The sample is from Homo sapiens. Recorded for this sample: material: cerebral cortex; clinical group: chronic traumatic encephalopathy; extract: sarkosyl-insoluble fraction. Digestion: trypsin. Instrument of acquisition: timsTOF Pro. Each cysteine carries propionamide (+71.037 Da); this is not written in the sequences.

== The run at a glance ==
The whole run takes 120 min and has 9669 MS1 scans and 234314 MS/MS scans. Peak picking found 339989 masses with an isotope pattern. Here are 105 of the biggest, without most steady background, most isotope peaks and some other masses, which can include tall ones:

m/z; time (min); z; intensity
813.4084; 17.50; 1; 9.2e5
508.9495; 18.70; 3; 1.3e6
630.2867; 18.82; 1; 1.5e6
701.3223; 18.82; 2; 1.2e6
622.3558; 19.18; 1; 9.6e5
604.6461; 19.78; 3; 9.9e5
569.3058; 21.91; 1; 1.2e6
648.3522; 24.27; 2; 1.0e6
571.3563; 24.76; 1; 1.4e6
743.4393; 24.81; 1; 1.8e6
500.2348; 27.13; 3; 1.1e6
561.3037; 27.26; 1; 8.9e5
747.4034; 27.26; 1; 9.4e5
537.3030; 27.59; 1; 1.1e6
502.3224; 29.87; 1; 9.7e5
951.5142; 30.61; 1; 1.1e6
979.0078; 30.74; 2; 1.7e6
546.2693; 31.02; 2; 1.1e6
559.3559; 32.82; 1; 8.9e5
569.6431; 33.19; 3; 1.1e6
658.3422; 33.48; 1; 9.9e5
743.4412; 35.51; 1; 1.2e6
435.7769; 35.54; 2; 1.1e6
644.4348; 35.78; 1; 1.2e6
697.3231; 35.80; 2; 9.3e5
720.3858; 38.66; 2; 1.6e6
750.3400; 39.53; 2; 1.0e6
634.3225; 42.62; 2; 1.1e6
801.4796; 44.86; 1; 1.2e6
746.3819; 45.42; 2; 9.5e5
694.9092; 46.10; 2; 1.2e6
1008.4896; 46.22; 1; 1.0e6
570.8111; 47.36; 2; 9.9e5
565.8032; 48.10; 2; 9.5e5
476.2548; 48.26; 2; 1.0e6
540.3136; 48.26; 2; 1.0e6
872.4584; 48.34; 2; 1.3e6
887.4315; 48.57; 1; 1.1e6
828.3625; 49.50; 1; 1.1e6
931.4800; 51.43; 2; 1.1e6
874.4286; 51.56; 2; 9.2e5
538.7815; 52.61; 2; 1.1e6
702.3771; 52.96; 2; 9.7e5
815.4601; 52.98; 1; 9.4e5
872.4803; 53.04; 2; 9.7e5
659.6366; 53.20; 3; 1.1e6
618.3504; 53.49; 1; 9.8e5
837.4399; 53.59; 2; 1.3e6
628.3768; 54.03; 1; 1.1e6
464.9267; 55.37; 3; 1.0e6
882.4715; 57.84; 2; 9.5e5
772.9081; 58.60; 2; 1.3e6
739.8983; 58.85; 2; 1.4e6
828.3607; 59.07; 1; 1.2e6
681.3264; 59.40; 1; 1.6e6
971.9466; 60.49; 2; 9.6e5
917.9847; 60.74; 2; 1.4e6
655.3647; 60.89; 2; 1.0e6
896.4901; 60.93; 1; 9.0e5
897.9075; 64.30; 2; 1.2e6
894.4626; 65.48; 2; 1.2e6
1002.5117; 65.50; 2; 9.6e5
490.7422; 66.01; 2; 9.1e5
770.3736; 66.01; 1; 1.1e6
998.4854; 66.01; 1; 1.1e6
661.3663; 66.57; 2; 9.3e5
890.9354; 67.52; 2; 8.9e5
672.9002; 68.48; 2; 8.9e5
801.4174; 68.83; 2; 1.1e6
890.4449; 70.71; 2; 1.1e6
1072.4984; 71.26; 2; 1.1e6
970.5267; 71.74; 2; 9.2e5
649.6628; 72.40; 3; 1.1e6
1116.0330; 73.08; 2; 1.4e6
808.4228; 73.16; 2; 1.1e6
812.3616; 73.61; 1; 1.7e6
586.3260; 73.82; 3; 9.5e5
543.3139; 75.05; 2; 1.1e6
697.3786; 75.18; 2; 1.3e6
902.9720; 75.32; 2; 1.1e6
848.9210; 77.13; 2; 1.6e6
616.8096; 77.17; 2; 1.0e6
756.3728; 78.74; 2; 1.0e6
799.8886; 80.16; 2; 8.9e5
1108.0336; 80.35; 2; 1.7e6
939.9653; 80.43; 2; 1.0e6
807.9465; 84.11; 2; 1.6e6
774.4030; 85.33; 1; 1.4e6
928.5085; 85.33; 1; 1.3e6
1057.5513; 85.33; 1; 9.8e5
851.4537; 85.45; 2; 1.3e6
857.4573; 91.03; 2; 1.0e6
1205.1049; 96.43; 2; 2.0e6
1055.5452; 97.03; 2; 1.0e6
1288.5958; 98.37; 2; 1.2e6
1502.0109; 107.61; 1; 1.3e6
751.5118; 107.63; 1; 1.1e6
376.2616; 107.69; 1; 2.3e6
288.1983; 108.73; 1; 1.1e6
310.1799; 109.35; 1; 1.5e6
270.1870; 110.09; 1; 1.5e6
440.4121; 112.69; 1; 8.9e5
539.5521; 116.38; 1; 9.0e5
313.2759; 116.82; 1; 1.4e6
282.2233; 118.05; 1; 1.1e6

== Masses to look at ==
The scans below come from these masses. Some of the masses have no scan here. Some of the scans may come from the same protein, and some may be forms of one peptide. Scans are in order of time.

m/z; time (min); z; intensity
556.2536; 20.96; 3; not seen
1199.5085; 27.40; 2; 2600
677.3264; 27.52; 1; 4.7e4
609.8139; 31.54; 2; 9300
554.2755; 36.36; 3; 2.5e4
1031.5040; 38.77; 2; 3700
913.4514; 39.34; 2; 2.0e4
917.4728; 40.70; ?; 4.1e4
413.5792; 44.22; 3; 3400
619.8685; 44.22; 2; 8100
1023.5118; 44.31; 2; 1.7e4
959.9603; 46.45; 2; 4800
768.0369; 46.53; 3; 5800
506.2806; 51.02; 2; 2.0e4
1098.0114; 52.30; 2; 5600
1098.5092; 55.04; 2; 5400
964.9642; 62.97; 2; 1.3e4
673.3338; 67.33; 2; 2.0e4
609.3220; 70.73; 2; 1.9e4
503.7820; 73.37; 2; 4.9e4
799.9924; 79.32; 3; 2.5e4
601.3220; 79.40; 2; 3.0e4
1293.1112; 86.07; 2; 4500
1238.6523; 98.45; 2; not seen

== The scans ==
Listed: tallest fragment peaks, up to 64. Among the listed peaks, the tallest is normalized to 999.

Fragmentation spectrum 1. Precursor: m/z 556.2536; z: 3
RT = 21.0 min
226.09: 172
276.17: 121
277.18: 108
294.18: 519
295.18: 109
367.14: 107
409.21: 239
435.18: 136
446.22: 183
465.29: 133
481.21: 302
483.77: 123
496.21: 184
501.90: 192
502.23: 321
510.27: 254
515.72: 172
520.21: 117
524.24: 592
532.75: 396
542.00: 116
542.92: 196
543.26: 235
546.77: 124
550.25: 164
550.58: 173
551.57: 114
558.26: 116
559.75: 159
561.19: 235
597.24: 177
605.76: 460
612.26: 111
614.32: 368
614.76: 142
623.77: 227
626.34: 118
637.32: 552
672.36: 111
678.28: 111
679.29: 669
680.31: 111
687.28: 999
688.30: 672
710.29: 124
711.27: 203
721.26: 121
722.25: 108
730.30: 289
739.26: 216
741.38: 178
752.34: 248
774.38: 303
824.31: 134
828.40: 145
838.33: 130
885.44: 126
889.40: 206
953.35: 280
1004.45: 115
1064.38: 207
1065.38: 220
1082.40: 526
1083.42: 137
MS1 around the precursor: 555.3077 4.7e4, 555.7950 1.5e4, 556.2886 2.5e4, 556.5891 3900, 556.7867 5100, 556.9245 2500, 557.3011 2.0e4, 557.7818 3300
Ions assigned: y2+ +FK (294.18), y3+ +D (409.21), y4+ +D (524.24), y5+ +L (637.32), y6+ +H (774.38), y7+ +D (889.40), y8++ +N (502.23), y10++ +EN (623.77), y11++ +E (688.30), y12++ +K (752.34), b4+ (550.25), b8++ (515.72), b11++ +LDD (687.28), y2-H2O+ (276.17), y10-H2O++ (614.76), y11-H2O++ (679.29), b11-H2O++ (678.28), parent-NH3+++ (550.58), int NDH (367.14), int DHLD (481.21)
Interpretation: YKEENNDHLDDFK
How sure: firm, 99%
Protein: Ubiquitin carboxyl-terminal hydrolase 8 (USP8, P40818)

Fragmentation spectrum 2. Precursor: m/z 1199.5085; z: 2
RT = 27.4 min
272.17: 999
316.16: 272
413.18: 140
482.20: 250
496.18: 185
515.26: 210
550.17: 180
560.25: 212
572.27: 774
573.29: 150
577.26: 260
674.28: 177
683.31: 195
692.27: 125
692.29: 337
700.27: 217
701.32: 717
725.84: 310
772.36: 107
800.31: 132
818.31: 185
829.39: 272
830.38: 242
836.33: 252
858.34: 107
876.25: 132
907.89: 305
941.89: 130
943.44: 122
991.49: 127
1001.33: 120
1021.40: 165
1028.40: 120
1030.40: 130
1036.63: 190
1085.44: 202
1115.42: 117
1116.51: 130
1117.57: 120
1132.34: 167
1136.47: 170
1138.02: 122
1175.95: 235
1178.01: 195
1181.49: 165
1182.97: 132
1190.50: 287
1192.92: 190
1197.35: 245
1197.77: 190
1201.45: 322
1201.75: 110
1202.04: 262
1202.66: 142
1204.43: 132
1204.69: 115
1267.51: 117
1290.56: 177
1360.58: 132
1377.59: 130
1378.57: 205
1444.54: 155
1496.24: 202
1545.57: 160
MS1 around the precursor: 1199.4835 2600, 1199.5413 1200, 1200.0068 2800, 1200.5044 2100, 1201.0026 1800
Ions assigned: y2+ +PR (272.17), y5+ +GAD (515.26), y6+ +G (572.27), y7+ +E (701.32), y8+ +A (772.36), y9+ +G (829.39), y11+ +CL (1116.51), y12+ +C (1290.56), y13+ +S (1377.59), b9+ (692.29), b11+ +GS (836.33), y7-H2O+ (683.31), y13-NH3+ (1360.58), b6-H2O+ (413.18), b9-H2O+ (674.28), b11-H2O+ (818.31), parent-H2O++ (1190.50)
Interpretation: GATGGSSSSGSGAGSCCLGAEGGADPR
How sure: good, 90%
Protein: Diacylglycerol kinase iota (DGKI, O75912)

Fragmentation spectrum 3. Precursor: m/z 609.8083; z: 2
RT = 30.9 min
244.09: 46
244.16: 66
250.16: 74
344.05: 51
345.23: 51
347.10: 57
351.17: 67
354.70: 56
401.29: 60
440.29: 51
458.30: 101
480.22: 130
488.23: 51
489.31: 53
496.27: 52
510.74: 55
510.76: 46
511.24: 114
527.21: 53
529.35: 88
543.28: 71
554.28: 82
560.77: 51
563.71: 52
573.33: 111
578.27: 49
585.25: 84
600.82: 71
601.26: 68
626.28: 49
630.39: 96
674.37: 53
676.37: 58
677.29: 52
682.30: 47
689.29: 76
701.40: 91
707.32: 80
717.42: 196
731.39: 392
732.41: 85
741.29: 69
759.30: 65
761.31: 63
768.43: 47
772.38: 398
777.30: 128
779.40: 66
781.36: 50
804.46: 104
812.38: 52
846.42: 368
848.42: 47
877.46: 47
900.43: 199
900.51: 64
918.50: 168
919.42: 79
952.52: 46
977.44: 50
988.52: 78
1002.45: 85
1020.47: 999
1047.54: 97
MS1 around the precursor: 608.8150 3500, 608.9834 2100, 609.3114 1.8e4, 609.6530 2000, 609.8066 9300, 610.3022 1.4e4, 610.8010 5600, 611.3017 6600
Ions assigned: y2+ +PK (244.16), y4+ +LT (458.30), y5+ +D (573.33), y6+ +T (674.37), y7+ +G (731.39), y8+ +D (846.42), y9+ +C (1020.47), y9++ (510.74), b7+ (761.31), y4-H2O+ (440.29), y9-H2O+ (1002.45), int CDG (347.10)
Interpretation: VVCDGTDLTPK
How sure: firm, 99%
Protein: Diacylglycerol kinase iota (DGKI, O75912)

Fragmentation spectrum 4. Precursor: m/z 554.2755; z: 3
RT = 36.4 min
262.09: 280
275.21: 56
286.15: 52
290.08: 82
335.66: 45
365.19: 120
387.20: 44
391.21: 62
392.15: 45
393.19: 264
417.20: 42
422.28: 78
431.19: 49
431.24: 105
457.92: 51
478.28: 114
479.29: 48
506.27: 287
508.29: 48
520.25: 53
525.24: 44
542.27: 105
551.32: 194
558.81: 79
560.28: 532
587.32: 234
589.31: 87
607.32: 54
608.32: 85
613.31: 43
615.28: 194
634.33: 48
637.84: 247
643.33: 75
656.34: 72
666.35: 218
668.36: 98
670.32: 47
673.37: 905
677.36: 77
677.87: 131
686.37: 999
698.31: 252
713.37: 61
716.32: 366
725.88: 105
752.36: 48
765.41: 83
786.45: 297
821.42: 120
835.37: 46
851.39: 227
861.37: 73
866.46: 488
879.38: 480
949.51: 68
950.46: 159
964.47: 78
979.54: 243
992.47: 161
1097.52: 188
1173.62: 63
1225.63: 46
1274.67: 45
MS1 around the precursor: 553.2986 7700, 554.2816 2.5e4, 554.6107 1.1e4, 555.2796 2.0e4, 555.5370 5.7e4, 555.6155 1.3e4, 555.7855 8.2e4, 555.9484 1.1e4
Ions assigned: y2+ +KK (275.21), y3+ +F (422.28), y4+ +E (551.32), y5+ +D (666.35), y6+ +V (765.41), y7+ +T (866.46), y8+ +L (979.54), y9++ +H (558.81), y10+ +G (1173.62), y10++ (587.32), y11+ +T (1274.67), y11++ (637.84), y12++ +P (686.37), b2+ +DC (290.08), y12-H2O++ (677.36), int PTGHL (506.27), int PTGHLT (607.32)
Interpretation: DCPTGHLTVDEFKK
How sure: firm, 99%
Protein: Hippocalcin-like protein 1 (HPCAL1, P37235)

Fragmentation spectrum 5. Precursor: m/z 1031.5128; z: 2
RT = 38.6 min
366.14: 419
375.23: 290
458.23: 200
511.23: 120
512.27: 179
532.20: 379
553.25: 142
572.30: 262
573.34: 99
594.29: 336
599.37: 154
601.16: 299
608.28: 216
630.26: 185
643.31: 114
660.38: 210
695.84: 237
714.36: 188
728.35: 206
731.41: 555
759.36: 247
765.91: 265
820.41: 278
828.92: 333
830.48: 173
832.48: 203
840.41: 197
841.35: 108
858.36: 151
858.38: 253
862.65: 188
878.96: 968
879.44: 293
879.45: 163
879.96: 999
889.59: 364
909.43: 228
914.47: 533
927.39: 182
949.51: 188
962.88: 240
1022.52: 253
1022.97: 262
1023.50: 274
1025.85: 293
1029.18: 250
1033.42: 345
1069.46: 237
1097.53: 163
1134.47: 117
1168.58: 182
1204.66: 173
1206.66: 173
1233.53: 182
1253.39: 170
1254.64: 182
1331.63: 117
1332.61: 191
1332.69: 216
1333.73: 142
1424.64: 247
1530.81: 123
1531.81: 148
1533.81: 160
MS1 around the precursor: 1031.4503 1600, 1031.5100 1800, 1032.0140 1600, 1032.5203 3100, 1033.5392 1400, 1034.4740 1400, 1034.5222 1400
Ions assigned: y5+ (573.34), y7+ +AS (731.41), y8+ +V (830.48), y12+ (1204.66), y13+ +Q (1332.69), y15+ +PT (1530.81), y15++ (765.91), y17++ +PE (878.96), y18++ +A (914.47), b5+ (532.20), b8+ +PTQ (858.36), b13+ (1331.63), b8-NH3+ (841.35), b9-H2O+ (927.39), parent-H2O++ (1022.52), y15+ isotope (1531.81)
Interpretation: SM(+15.99)APEPTQSSTVVASAQQVK
How sure: good, 90%
Protein: Bridge-like lipid transfer protein family member 3B (BLTP3B, A0JNW5)

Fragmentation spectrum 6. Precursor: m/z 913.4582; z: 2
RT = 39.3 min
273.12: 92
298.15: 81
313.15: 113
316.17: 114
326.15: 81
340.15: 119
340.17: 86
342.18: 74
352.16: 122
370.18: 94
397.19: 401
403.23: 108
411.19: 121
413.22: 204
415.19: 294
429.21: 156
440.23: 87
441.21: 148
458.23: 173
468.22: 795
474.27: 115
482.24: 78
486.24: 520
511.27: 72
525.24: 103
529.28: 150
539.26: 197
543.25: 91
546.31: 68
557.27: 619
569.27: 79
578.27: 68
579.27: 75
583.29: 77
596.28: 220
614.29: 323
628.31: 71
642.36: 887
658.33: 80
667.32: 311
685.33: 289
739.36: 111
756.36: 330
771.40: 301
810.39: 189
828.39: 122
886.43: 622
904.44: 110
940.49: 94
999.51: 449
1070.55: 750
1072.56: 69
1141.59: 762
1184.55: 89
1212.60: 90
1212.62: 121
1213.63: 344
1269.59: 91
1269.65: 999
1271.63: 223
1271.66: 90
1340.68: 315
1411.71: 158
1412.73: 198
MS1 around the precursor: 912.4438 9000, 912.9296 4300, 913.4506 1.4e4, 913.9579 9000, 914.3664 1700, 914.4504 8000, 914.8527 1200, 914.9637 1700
Ions assigned: y4+ (403.23), y5+ +A (474.27), y7+ +PA (642.36), y8+ +E (771.40), y9+ +D (886.43), y10+ +L (999.51), y11+ +A (1070.55), y12+ +A (1141.59), y13+ +A (1212.62), y14+ +G (1269.65), y15+ +A (1340.68), y16+ +A (1411.71), b4+ (273.12), b6+ +AA (415.19), b7+ +A (486.24), b8+ +A (557.27), b9+ +G (614.29), b10+ +A (685.33), b11+ +A (756.36), b13+ +AL (940.49), b15+ +DE (1184.55), b5-H2O+ (326.15), b6-H2O+ (397.19), b7-H2O+ (468.22), b8-H2O+ (539.26), b9-H2O+ (596.28), b10-H2O+ (667.32), a7+ (458.23), parent-H2O++ (904.44), y16+ isotope (1412.73)
Interpretation: GAGSAAAAGAAALDEPAAAGQK
How sure: firm, 99%
Protein: Diacylglycerol kinase iota (DGKI, O75912)

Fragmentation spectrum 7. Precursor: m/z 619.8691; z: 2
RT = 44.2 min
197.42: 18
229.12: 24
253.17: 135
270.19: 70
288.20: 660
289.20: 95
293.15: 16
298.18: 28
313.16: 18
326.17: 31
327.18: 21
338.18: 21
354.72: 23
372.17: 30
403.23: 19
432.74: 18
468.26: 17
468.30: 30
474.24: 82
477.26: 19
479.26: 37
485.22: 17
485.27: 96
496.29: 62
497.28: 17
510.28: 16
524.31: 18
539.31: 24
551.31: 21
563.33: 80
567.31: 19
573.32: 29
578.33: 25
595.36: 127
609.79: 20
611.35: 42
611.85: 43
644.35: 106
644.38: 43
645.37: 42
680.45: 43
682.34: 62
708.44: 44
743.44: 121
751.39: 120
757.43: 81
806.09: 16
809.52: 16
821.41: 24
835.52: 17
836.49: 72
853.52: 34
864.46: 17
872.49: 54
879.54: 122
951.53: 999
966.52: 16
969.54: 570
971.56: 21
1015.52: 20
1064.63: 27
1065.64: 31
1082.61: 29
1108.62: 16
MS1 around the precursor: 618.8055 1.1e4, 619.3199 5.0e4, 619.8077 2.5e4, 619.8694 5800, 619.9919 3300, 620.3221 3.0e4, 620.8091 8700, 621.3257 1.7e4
Ions assigned: y2+ +LR (288.20), y3+ +D (403.23), y5+ +LQ (644.38), y6+ +V (743.44), y7+ +E (872.49), y8+ +P (969.54), y8++ (485.27), y9++ +R (563.33), b2+ +LR (270.19), b4+ +PE (496.29), b5+ +V (595.36), b5++ (298.18), b6+ +L (708.44), b6++ (354.72), b7+ +Q (836.49), b8+ +D (951.53), b9+ +L (1064.63), y9-NH3+ (1108.62), b2-NH3+ (253.17), b4-NH3+ (479.26), b5-NH3+ (578.33), a4+ (468.30), a6+ (680.45), parent-NH3++ (611.35), int PEVLQ (567.31), int PEVLQD (682.34), parent-NH3++ isotope (611.85), b9+ isotope (1065.64)
Interpretation: LRPEVLQDLR
How sure: firm, 99%
Protein: Hippocalcin-like protein 1 (HPCAL1, P37235)

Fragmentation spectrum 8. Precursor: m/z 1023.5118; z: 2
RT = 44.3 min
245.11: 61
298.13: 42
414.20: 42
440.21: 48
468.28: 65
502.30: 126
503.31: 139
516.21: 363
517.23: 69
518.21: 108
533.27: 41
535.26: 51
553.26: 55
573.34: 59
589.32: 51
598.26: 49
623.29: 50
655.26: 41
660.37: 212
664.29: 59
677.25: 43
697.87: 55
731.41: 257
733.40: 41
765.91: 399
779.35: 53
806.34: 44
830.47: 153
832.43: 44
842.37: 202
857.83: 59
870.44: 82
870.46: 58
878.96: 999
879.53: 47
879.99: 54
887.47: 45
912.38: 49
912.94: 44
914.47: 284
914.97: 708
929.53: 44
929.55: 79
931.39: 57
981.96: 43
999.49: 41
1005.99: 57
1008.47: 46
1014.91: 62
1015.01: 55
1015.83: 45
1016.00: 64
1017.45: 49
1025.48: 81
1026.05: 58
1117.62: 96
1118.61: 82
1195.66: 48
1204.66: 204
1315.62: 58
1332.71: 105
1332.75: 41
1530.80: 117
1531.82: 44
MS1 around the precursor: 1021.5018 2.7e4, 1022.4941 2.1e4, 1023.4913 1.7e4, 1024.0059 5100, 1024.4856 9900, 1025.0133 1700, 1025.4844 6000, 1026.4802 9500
Against scan 5, the neutral mass is about 16.00 Da lighter. The peaks in common include scan 5's y5+, y8+, y12+, y13+, y15++, y17++ and y18++. Shifted by that mass: that scan's b5+ to 516.21, b8+ to 842.37, b13+ to 1315.62.
Ions assigned: y4+ (502.30), y5+ +A (573.34), y6+ +S (660.37), y8+ +VA (830.47), y9+ +V (929.55), y11+ +ST (1117.62), y12+ +S (1204.66), y13+ +Q (1332.71), y15++ +PT (765.91), y17++ +PE (878.96), y18++ +A (914.47), b5+ (516.21), b8+ +PTQ (842.37), b13+ (1315.62), y17-NH3++ (870.44), b9-NH3+ (912.38)
Interpretation: SMAPEPTQSSTVVASAQQVK
How sure: firm, 99%
Protein: Bridge-like lipid transfer protein family member 3B (BLTP3B, A0JNW5)

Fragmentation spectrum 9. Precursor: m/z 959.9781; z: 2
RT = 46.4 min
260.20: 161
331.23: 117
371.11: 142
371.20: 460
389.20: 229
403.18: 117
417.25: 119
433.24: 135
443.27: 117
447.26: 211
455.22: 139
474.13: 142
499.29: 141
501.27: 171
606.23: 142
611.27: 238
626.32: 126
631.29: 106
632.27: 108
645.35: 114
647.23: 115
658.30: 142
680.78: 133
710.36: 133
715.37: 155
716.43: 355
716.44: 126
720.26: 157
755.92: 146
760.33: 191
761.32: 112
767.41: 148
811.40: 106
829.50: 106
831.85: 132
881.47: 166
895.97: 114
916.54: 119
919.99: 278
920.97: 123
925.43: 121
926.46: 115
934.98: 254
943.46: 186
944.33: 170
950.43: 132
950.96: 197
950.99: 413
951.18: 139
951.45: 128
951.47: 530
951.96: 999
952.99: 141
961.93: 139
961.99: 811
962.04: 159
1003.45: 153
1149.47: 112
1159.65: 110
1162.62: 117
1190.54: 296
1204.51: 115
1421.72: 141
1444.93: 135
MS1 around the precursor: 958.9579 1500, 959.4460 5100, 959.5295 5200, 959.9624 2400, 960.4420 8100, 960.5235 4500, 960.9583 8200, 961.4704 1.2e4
Ions assigned: y3+ +LAK (331.23), y6+ +KQE (716.43), y7+ +L (829.50), y8+ +S (916.54), y10+ +NE (1159.65), b3+ +EQL (371.20), b5+ +ME (631.29), b6+ +E (760.33), parent-H2O++ (950.96), parent-NH3++ (951.47)
Interpretation: EQLMEENESLKQELAK
How sure: good, 90%
Protein: Bridge-like lipid transfer protein family member 3B (BLTP3B, A0JNW5)

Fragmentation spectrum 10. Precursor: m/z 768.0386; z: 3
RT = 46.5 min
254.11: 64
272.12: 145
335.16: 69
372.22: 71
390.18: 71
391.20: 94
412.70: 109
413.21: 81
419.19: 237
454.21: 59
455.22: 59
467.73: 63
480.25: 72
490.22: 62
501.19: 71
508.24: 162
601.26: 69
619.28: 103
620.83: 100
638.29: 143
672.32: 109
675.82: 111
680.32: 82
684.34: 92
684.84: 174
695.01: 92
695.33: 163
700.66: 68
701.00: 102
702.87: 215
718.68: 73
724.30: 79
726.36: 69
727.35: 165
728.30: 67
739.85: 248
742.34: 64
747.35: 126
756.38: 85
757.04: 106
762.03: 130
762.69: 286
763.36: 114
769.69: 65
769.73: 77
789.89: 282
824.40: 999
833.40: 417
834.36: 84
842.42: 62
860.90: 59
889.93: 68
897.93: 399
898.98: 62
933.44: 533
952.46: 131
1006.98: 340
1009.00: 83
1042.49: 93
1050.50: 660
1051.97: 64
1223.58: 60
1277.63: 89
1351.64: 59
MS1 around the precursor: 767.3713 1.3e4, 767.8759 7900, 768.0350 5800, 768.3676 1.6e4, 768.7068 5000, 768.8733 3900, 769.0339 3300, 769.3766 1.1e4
Ions assigned: y7+ (727.35), y8+ +P (824.40), y8++ (412.70), y9+ +Q (952.46), y13++ (702.87), y14++ +C (789.89), y15++ +S (833.40), y16++ +E (897.93), y17++ +A (933.44), y18++ +F (1006.98), y19++ +S (1050.50), b5+ (508.24), b7+ +ES (724.30), b12++ (675.82), b13++ +Q (739.85), y9-H2O++ (467.73), b3-H2O+ (272.12), b4-H2O+ (419.19), b5-H2O+ (490.22), b6-H2O+ (619.28), parent-H2O+++ (762.03), int SCK (390.18)
Interpretation: TTSFAESCKPVQQPSAFGSMK
How sure: firm, 99%
Protein: Glycogen synthase kinase-3 beta (GSK3B, P49841)

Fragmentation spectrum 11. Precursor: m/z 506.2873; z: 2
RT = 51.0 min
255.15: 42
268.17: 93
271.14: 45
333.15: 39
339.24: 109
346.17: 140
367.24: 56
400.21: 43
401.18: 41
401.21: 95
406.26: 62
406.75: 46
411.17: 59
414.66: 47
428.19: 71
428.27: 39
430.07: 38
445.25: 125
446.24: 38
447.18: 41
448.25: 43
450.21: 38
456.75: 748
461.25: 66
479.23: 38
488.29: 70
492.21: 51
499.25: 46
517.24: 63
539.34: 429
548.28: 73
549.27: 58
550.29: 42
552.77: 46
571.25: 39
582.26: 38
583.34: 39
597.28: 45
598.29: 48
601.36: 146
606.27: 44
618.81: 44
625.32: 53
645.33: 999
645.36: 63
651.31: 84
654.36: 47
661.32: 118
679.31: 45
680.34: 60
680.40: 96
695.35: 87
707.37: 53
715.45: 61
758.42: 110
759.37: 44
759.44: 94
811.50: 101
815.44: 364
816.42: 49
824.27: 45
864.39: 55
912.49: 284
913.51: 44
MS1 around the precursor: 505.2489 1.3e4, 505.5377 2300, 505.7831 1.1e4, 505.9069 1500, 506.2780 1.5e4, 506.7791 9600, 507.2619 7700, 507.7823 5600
Ions assigned: y4+ (461.25), y5+ +S (548.28), y6+ +P (645.33), y7+ +L (758.42), y8+ +G (815.44), y9+ +P (912.49), y9++ (456.75), b4+ (367.24), a4+ (339.24), int PGL (268.17), int PSGW (428.19)
Interpretation: VPGLPSGWAK
How sure: firm, 99%
Protein: Ubiquitin carboxyl-terminal hydrolase 8 (USP8, P40818)

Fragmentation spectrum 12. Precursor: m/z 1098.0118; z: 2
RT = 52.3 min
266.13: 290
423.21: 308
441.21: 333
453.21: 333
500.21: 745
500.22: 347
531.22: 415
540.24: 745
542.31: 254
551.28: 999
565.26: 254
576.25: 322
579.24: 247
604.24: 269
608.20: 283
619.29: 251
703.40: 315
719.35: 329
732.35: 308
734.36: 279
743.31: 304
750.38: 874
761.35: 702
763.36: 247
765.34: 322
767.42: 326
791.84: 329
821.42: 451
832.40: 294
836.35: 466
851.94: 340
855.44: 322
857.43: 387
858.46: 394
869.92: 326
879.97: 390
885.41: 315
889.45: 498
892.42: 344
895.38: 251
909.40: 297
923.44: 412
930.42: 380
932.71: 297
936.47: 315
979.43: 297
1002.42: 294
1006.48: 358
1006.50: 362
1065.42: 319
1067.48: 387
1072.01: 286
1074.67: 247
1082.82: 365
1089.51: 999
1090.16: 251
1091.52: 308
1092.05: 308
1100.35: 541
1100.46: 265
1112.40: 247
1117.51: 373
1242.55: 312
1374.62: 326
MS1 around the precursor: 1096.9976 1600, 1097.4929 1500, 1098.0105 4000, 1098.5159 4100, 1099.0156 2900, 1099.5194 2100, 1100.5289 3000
Ions assigned: y5+ (551.28), y8+ +SEY (930.42), y13+ (1374.62), b5+ (453.21), b6+ +S (540.24), b8+ +PI (750.38), b9+ +A (821.42), b7-H2O+ (619.29), b8-H2O+ (732.35), parent-NH3++ (1089.51)
Interpretation: SPNGPSPIATASGQSEYGFAEK
How sure: good, 90%
Protein: Bridge-like lipid transfer protein family member 3B (BLTP3B, A0JNW5)

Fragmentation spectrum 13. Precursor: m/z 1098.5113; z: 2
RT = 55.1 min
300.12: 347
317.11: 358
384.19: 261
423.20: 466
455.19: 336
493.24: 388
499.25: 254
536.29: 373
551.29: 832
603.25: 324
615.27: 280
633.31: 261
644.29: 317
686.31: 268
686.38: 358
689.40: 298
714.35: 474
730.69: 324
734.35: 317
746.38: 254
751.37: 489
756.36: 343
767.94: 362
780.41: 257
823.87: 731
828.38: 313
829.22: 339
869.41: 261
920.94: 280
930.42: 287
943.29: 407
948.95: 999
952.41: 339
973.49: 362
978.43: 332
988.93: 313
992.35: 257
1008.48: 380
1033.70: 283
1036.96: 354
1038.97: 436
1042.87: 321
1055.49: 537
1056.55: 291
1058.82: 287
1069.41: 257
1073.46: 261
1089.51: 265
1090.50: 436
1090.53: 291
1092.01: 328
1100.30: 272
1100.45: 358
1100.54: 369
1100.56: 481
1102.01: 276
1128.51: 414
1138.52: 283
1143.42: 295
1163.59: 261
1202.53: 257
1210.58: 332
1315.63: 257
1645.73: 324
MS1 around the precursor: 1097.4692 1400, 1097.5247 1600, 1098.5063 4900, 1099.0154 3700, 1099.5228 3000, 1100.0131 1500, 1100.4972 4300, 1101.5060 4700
Ions assigned: y5+ (551.29), y6+ +Y (714.35), y8+ +SE (930.42), y11+ +SGQ (1202.53), y19++ (948.95), b3+ +SPN(+0.98) (300.12), b17+ (1645.73)
Interpretation: SPN(+0.98)GPSPIATASGQSEYGFAEK
How sure: fair, 75%
Protein: Bridge-like lipid transfer protein family member 3B (BLTP3B, A0JNW5), if the peptide is right

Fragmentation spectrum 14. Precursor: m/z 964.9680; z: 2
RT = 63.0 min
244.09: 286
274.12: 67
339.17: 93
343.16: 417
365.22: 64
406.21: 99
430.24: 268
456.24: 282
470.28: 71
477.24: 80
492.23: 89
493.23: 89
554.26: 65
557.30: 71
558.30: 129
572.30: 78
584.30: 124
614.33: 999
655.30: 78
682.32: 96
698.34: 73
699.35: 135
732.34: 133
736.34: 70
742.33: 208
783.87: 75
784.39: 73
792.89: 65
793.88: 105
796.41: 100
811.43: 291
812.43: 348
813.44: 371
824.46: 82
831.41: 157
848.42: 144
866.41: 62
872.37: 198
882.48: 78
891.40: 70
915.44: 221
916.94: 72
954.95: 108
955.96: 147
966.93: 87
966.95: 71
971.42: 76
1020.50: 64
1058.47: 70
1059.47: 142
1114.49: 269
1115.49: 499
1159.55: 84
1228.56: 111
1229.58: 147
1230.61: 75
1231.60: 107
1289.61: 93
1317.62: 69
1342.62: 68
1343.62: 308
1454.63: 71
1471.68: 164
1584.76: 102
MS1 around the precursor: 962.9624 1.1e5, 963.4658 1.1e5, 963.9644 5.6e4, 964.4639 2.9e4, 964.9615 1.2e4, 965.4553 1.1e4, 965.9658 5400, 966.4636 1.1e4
Ions assigned: y5+ (558.30), y6+ +C (732.34), y7+ +V (831.41), y10+ +DNV (1159.55), y15++ (866.41), parent-NH3++ (955.96)
Interpretation: VPSWGLEDNVVCSQPAR at M+1
How sure: fair, 75%
Protein: Tax1-binding protein 1 (TAX1BP1, Q86VP1), if the peptide is right

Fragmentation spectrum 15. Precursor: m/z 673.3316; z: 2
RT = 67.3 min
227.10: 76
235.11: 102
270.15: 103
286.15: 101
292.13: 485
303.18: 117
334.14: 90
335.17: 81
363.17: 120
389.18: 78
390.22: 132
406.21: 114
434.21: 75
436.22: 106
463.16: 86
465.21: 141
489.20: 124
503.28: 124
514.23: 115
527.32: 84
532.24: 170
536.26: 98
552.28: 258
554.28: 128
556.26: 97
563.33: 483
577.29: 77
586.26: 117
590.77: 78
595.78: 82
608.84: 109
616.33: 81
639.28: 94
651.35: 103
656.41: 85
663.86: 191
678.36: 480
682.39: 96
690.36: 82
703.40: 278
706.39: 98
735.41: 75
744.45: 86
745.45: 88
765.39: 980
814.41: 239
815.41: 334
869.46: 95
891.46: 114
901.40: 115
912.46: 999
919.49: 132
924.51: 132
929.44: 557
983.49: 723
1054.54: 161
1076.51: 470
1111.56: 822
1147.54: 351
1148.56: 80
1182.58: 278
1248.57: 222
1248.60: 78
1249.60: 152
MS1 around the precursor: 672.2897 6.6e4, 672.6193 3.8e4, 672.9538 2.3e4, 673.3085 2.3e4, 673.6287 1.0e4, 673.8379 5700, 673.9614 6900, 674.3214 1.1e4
Ions assigned: y2+ +QR (303.18), y4+ +FL (563.33), y5+ +D (678.36), y6+ +S (765.39), y7+ +F (912.46), y8+ +A (983.49), y9+ +A (1054.54), y10+ +G (1111.56), y11+ +A (1182.58), b3+ +YAG (292.13), b4+ +A (363.17), b5+ +A (434.21), y2-NH3+ (286.15), a4+ (335.17), a5+ (406.21)
Interpretation: YAGAAFSDFLQR
How sure: firm, 99%
Protein: Diacylglycerol kinase iota (DGKI, O75912)

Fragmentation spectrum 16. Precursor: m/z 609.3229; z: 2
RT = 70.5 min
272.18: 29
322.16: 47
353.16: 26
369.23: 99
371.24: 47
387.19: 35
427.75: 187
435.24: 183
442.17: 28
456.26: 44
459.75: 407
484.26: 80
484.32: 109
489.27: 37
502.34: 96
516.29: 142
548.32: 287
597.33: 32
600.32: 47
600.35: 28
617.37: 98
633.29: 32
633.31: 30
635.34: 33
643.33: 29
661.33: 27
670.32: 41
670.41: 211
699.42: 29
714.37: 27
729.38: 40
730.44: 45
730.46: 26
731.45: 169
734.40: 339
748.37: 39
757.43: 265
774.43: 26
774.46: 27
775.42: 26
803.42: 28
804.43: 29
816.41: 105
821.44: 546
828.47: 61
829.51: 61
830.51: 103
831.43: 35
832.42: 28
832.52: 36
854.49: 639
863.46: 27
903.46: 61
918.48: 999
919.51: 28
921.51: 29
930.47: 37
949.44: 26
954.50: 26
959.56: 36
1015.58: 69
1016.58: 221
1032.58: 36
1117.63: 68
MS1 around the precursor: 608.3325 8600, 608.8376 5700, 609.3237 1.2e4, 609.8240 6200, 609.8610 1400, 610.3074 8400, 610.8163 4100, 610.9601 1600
Ions assigned: y2+ +M(+15.99)R (322.16), y3+ +L (435.24), y4+ +I (548.32), y5+ +W (734.40), y6+ +S (821.44), y7+ +P (918.48), y7++ (459.75), y8++ +L (516.29), b6+ (670.32), y3-CH4SO+ (371.24), y4-CH4SO+ (484.32), y5-CH4SO+ (670.41), y6-CH4SO+ (757.43), y6-H2O+ (803.42), y7-CH4SO+ (854.49), y7-CH4SO++ (427.75), parent-H2O++ (600.32), int LPSW (484.26), y6-H2O+ isotope (804.43)
Interpretation: GELPSWILM(+15.99)R
How sure: firm, 99%
Protein: ATP synthase F(0) complex subunit f, mitochondrial (ATP5MF, P56134)

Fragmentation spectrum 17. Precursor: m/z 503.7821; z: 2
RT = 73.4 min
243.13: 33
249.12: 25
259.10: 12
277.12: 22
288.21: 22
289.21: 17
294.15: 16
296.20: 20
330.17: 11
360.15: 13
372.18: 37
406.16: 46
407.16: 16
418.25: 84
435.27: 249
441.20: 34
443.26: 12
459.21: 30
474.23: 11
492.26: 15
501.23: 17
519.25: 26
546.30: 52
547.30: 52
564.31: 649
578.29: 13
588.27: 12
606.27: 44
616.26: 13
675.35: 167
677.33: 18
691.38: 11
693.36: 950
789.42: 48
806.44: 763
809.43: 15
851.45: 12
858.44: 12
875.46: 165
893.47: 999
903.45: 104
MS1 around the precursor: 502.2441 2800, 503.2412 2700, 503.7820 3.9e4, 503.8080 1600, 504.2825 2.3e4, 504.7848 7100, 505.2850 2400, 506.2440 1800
Ions assigned: y2+ +IR (288.21), y3+ +F (435.27), y4+ +E (564.31), y5+ +E (693.36), y6+ +L (806.44), y7+ +S (893.47), b4+ (443.26), y3-NH3+ (418.25), y4-H2O+ (546.30), y4-NH3+ (547.30), y5-H2O+ (675.35), y6-NH3+ (789.42), y7-H2O+ (875.46), b3-H2O+ (296.20), int LE (243.13), int SLE (330.17), int EEF (406.16), int SLEE (459.21), int LEEF (519.25)
Interpretation: LSLEEFIR
How sure: firm, 98%
Protein: Hippocalcin-like protein 1 (HPCAL1, P37235) (or a close relative)

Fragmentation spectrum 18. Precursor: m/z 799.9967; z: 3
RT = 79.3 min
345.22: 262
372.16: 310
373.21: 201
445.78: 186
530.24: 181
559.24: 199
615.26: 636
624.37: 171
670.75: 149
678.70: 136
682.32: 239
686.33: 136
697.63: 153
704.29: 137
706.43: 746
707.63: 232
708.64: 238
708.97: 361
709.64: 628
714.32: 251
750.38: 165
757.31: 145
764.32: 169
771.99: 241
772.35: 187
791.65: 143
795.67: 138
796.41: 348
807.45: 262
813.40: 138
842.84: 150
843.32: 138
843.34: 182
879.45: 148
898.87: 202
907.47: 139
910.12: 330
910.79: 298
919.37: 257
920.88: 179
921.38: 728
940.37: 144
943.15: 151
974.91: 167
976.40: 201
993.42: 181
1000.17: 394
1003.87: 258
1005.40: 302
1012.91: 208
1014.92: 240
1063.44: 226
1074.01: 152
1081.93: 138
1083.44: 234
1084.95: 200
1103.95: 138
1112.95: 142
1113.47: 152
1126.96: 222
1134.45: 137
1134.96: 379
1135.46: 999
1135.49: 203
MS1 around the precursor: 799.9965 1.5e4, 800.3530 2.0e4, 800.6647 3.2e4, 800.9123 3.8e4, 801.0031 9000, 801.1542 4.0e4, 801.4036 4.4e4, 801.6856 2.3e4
Ions assigned: y8+ (772.35), y24++ (1084.95), y25++ +T (1135.49), y25-NH3++ (1126.96)
Interpretation: GATGGSSSSGSGAGSCCLGAEGGADPR
How sure: tentative, 60%
Protein: Diacylglycerol kinase iota (DGKI, O75912), if the peptide is right

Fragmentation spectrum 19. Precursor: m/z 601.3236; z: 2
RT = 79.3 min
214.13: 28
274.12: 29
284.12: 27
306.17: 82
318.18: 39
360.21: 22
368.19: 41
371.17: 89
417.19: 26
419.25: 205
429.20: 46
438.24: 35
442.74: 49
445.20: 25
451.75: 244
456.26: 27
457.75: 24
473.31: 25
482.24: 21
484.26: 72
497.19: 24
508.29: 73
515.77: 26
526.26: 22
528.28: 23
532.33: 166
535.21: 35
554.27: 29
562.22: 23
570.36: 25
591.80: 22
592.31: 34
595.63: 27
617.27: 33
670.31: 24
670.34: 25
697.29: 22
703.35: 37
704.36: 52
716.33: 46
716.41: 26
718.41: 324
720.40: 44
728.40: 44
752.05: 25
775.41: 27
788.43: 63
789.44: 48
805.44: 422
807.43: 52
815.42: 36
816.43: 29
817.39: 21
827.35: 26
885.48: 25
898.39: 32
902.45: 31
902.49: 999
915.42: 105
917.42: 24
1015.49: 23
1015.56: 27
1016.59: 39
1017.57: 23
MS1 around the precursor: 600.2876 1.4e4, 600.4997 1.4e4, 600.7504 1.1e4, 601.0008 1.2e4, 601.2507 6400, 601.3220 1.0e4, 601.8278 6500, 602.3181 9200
Relative to scan 16, this peptide measures about 16.00 Da lighter. Shared peaks include that scan's b6+. Shifted by that mass: scan 16's y2+ to 306.17, y3+ to 419.25, y4+ to 532.33, y5+ to 718.41, y6+ to 805.44.
Ions assigned: y2+ +MR (306.17), y3+ +L (419.25), y4+ +I (532.33), y5+ +W (718.41), y6+ +S (805.44), y7+ +P (902.49), y7++ (451.75), y8+ +L (1015.56), y8++ (508.29), b6+ (670.31), y6-NH3+ (788.43), y7-NH3+ (885.48), y7-H2O++ (442.74), parent-H2O++ (592.31), int SW (274.12), int PSW (371.17), int LPSW (484.26)
Interpretation: GELPSWILMR
How sure: firm, 99%
Protein: ATP synthase F(0) complex subunit f, mitochondrial (ATP5MF, P56134)

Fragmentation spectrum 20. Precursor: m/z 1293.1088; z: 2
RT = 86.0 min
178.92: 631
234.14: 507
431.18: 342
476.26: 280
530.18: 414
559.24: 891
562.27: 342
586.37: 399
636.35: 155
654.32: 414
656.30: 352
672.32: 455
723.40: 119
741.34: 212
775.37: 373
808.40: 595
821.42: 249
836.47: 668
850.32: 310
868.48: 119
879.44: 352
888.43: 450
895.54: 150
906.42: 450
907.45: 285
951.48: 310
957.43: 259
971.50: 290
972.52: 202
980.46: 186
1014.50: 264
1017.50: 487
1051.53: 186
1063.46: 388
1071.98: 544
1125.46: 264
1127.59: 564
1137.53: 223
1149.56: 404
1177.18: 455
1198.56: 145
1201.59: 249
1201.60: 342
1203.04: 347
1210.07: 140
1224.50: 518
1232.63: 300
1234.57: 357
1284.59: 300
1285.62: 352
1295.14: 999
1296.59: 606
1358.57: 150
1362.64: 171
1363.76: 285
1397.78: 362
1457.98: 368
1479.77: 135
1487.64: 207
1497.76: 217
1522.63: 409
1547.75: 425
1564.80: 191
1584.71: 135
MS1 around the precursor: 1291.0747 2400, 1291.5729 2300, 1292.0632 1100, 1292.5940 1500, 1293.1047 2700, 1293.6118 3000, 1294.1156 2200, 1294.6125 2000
Ions assigned: y2+ +SK (234.14), y6+ (636.35), y7+ +S (723.40), y8+ +L (836.47), y15+ (1564.80), b5+ (559.24), b6+ +L (672.32), b8+ +SF (906.42), b14+ (1522.63), y15-NH3+ (1547.75), b6-H2O+ (654.32), b7-H2O+ (741.34), b8-H2O+ (888.43), parent-NH3++ (1284.59)
Interpretation: EDSNILSFDSDGNQNILSSTLTSK
How sure: good, 90%
Protein: Bridge-like lipid transfer protein family member 3B (BLTP3B, A0JNW5)

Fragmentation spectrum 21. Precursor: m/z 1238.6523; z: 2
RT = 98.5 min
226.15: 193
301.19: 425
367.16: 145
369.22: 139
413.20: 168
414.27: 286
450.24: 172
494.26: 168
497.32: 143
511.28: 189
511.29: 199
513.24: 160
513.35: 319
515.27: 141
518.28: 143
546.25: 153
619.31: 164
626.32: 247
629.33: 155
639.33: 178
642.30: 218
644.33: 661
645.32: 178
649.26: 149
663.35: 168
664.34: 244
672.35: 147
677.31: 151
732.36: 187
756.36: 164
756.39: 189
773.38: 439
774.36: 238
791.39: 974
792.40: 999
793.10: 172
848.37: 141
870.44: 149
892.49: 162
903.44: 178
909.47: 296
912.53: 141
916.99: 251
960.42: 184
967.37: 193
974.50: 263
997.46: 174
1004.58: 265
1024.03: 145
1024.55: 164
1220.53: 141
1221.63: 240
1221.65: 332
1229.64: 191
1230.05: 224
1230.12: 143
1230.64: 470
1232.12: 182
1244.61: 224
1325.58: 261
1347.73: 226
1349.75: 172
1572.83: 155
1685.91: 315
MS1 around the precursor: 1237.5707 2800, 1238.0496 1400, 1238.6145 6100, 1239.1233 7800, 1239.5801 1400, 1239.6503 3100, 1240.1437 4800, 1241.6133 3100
Ions assigned: y3+ +GPK (301.19), y4+ +I (414.27), y5+ +V (513.35), y9+ (1004.58), y15+ (1685.91), y16++ +F (916.99), y17++ +D (974.50), y18++ +V (1024.03), b6+ (644.33), b7+ +F (791.39), b11+ (1244.61), y2-H2O+ (226.15), b4-NH3+ (413.20), b5-H2O+ (511.29), b6-H2O+ (626.32), b7-H2O+ (773.38), b7-NH3+ (774.36), b8-H2O+ (870.44), parent-H2O++ (1229.64), parent-NH3++ (1230.12), b7+ isotope (792.40)
Interpretation: LQTSVDFPLENLDLSQYVIGPK
How sure: good, 90%
Protein: Ubiquitin carboxyl-terminal hydrolase 8 (USP8, P40818)

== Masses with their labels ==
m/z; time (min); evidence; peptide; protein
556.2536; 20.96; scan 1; YKEENNDHLDDFK; USP8
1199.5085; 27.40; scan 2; GATGGSSSSGSGAGSCCLGAEGGADPR; DGKI
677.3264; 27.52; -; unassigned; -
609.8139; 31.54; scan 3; VVCDGTDLTPK; DGKI
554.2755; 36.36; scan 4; DCPTGHLTVDEFKK; HPCAL1
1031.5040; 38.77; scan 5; SM(+15.99)APEPTQSSTVVASAQQVK; BLTP3B
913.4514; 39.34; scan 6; GAGSAAAAGAAALDEPAAAGQK; DGKI
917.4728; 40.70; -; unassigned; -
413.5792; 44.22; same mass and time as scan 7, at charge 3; LRPEVLQDLR; HPCAL1
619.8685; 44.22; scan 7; LRPEVLQDLR; HPCAL1
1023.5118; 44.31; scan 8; SMAPEPTQSSTVVASAQQVK; BLTP3B
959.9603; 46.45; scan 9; EQLMEENESLKQELAK; BLTP3B
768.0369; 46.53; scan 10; TTSFAESCKPVQQPSAFGSMK; GSK3B
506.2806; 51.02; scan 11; VPGLPSGWAK; USP8
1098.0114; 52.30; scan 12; SPNGPSPIATASGQSEYGFAEK; BLTP3B
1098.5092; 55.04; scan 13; SPN(+0.98)GPSPIATASGQSEYGFAEK (uncertain); BLTP3B, if the peptide is right
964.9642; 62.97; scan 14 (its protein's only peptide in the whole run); VPSWGLEDNVVCSQPAR at M+1 (uncertain); TAX1BP1, if the peptide is right (rests on one peptide)
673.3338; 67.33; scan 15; YAGAAFSDFLQR; DGKI
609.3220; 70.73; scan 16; GELPSWILM(+15.99)R; ATP5MF
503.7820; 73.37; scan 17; LSLEEFIR; HPCAL1 (or a close relative)
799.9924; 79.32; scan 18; GATGGSSSSGSGAGSCCLGAEGGADPR (uncertain); DGKI, if the peptide is right
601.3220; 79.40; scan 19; GELPSWILMR; ATP5MF
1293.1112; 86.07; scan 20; EDSNILSFDSDGNQNILSSTLTSK; BLTP3B
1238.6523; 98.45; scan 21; LQTSVDFPLENLDLSQYVIGPK; USP8

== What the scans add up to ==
- Scans 1, 11 and 21: 3 peptides of Ubiquitin carboxyl-terminal hydrolase 8 (USP8, P40818). These scans cover residues 648-657, 893-905 and 1024-1045 of its 1118 residues.
- Scans 2, 3, 6 and 15: 4 peptides of Diacylglycerol kinase iota (DGKI, O75912). These scans cover residues 64-112, 564-575 and 586-596 of its 1057 residues. Scan 18 may belong here too.
- Scans 4, 7 and 17: 3 peptides of Hippocalcin-like protein 1 (HPCAL1, P37235). These scans cover residues 8-17, 37-50 and 164-171 of its 193 residues. 1 of the peptides could also come from a close relative.
- Scans 5, 8, 9, 12 and 20: 4 peptides of Bridge-like lipid transfer protein family member 3B (BLTP3B, A0JNW5). These scans cover residues 99-120, 273-292, 1015-1038 and 1424-1439 of its 1464 residues. Scan 13 may belong here too.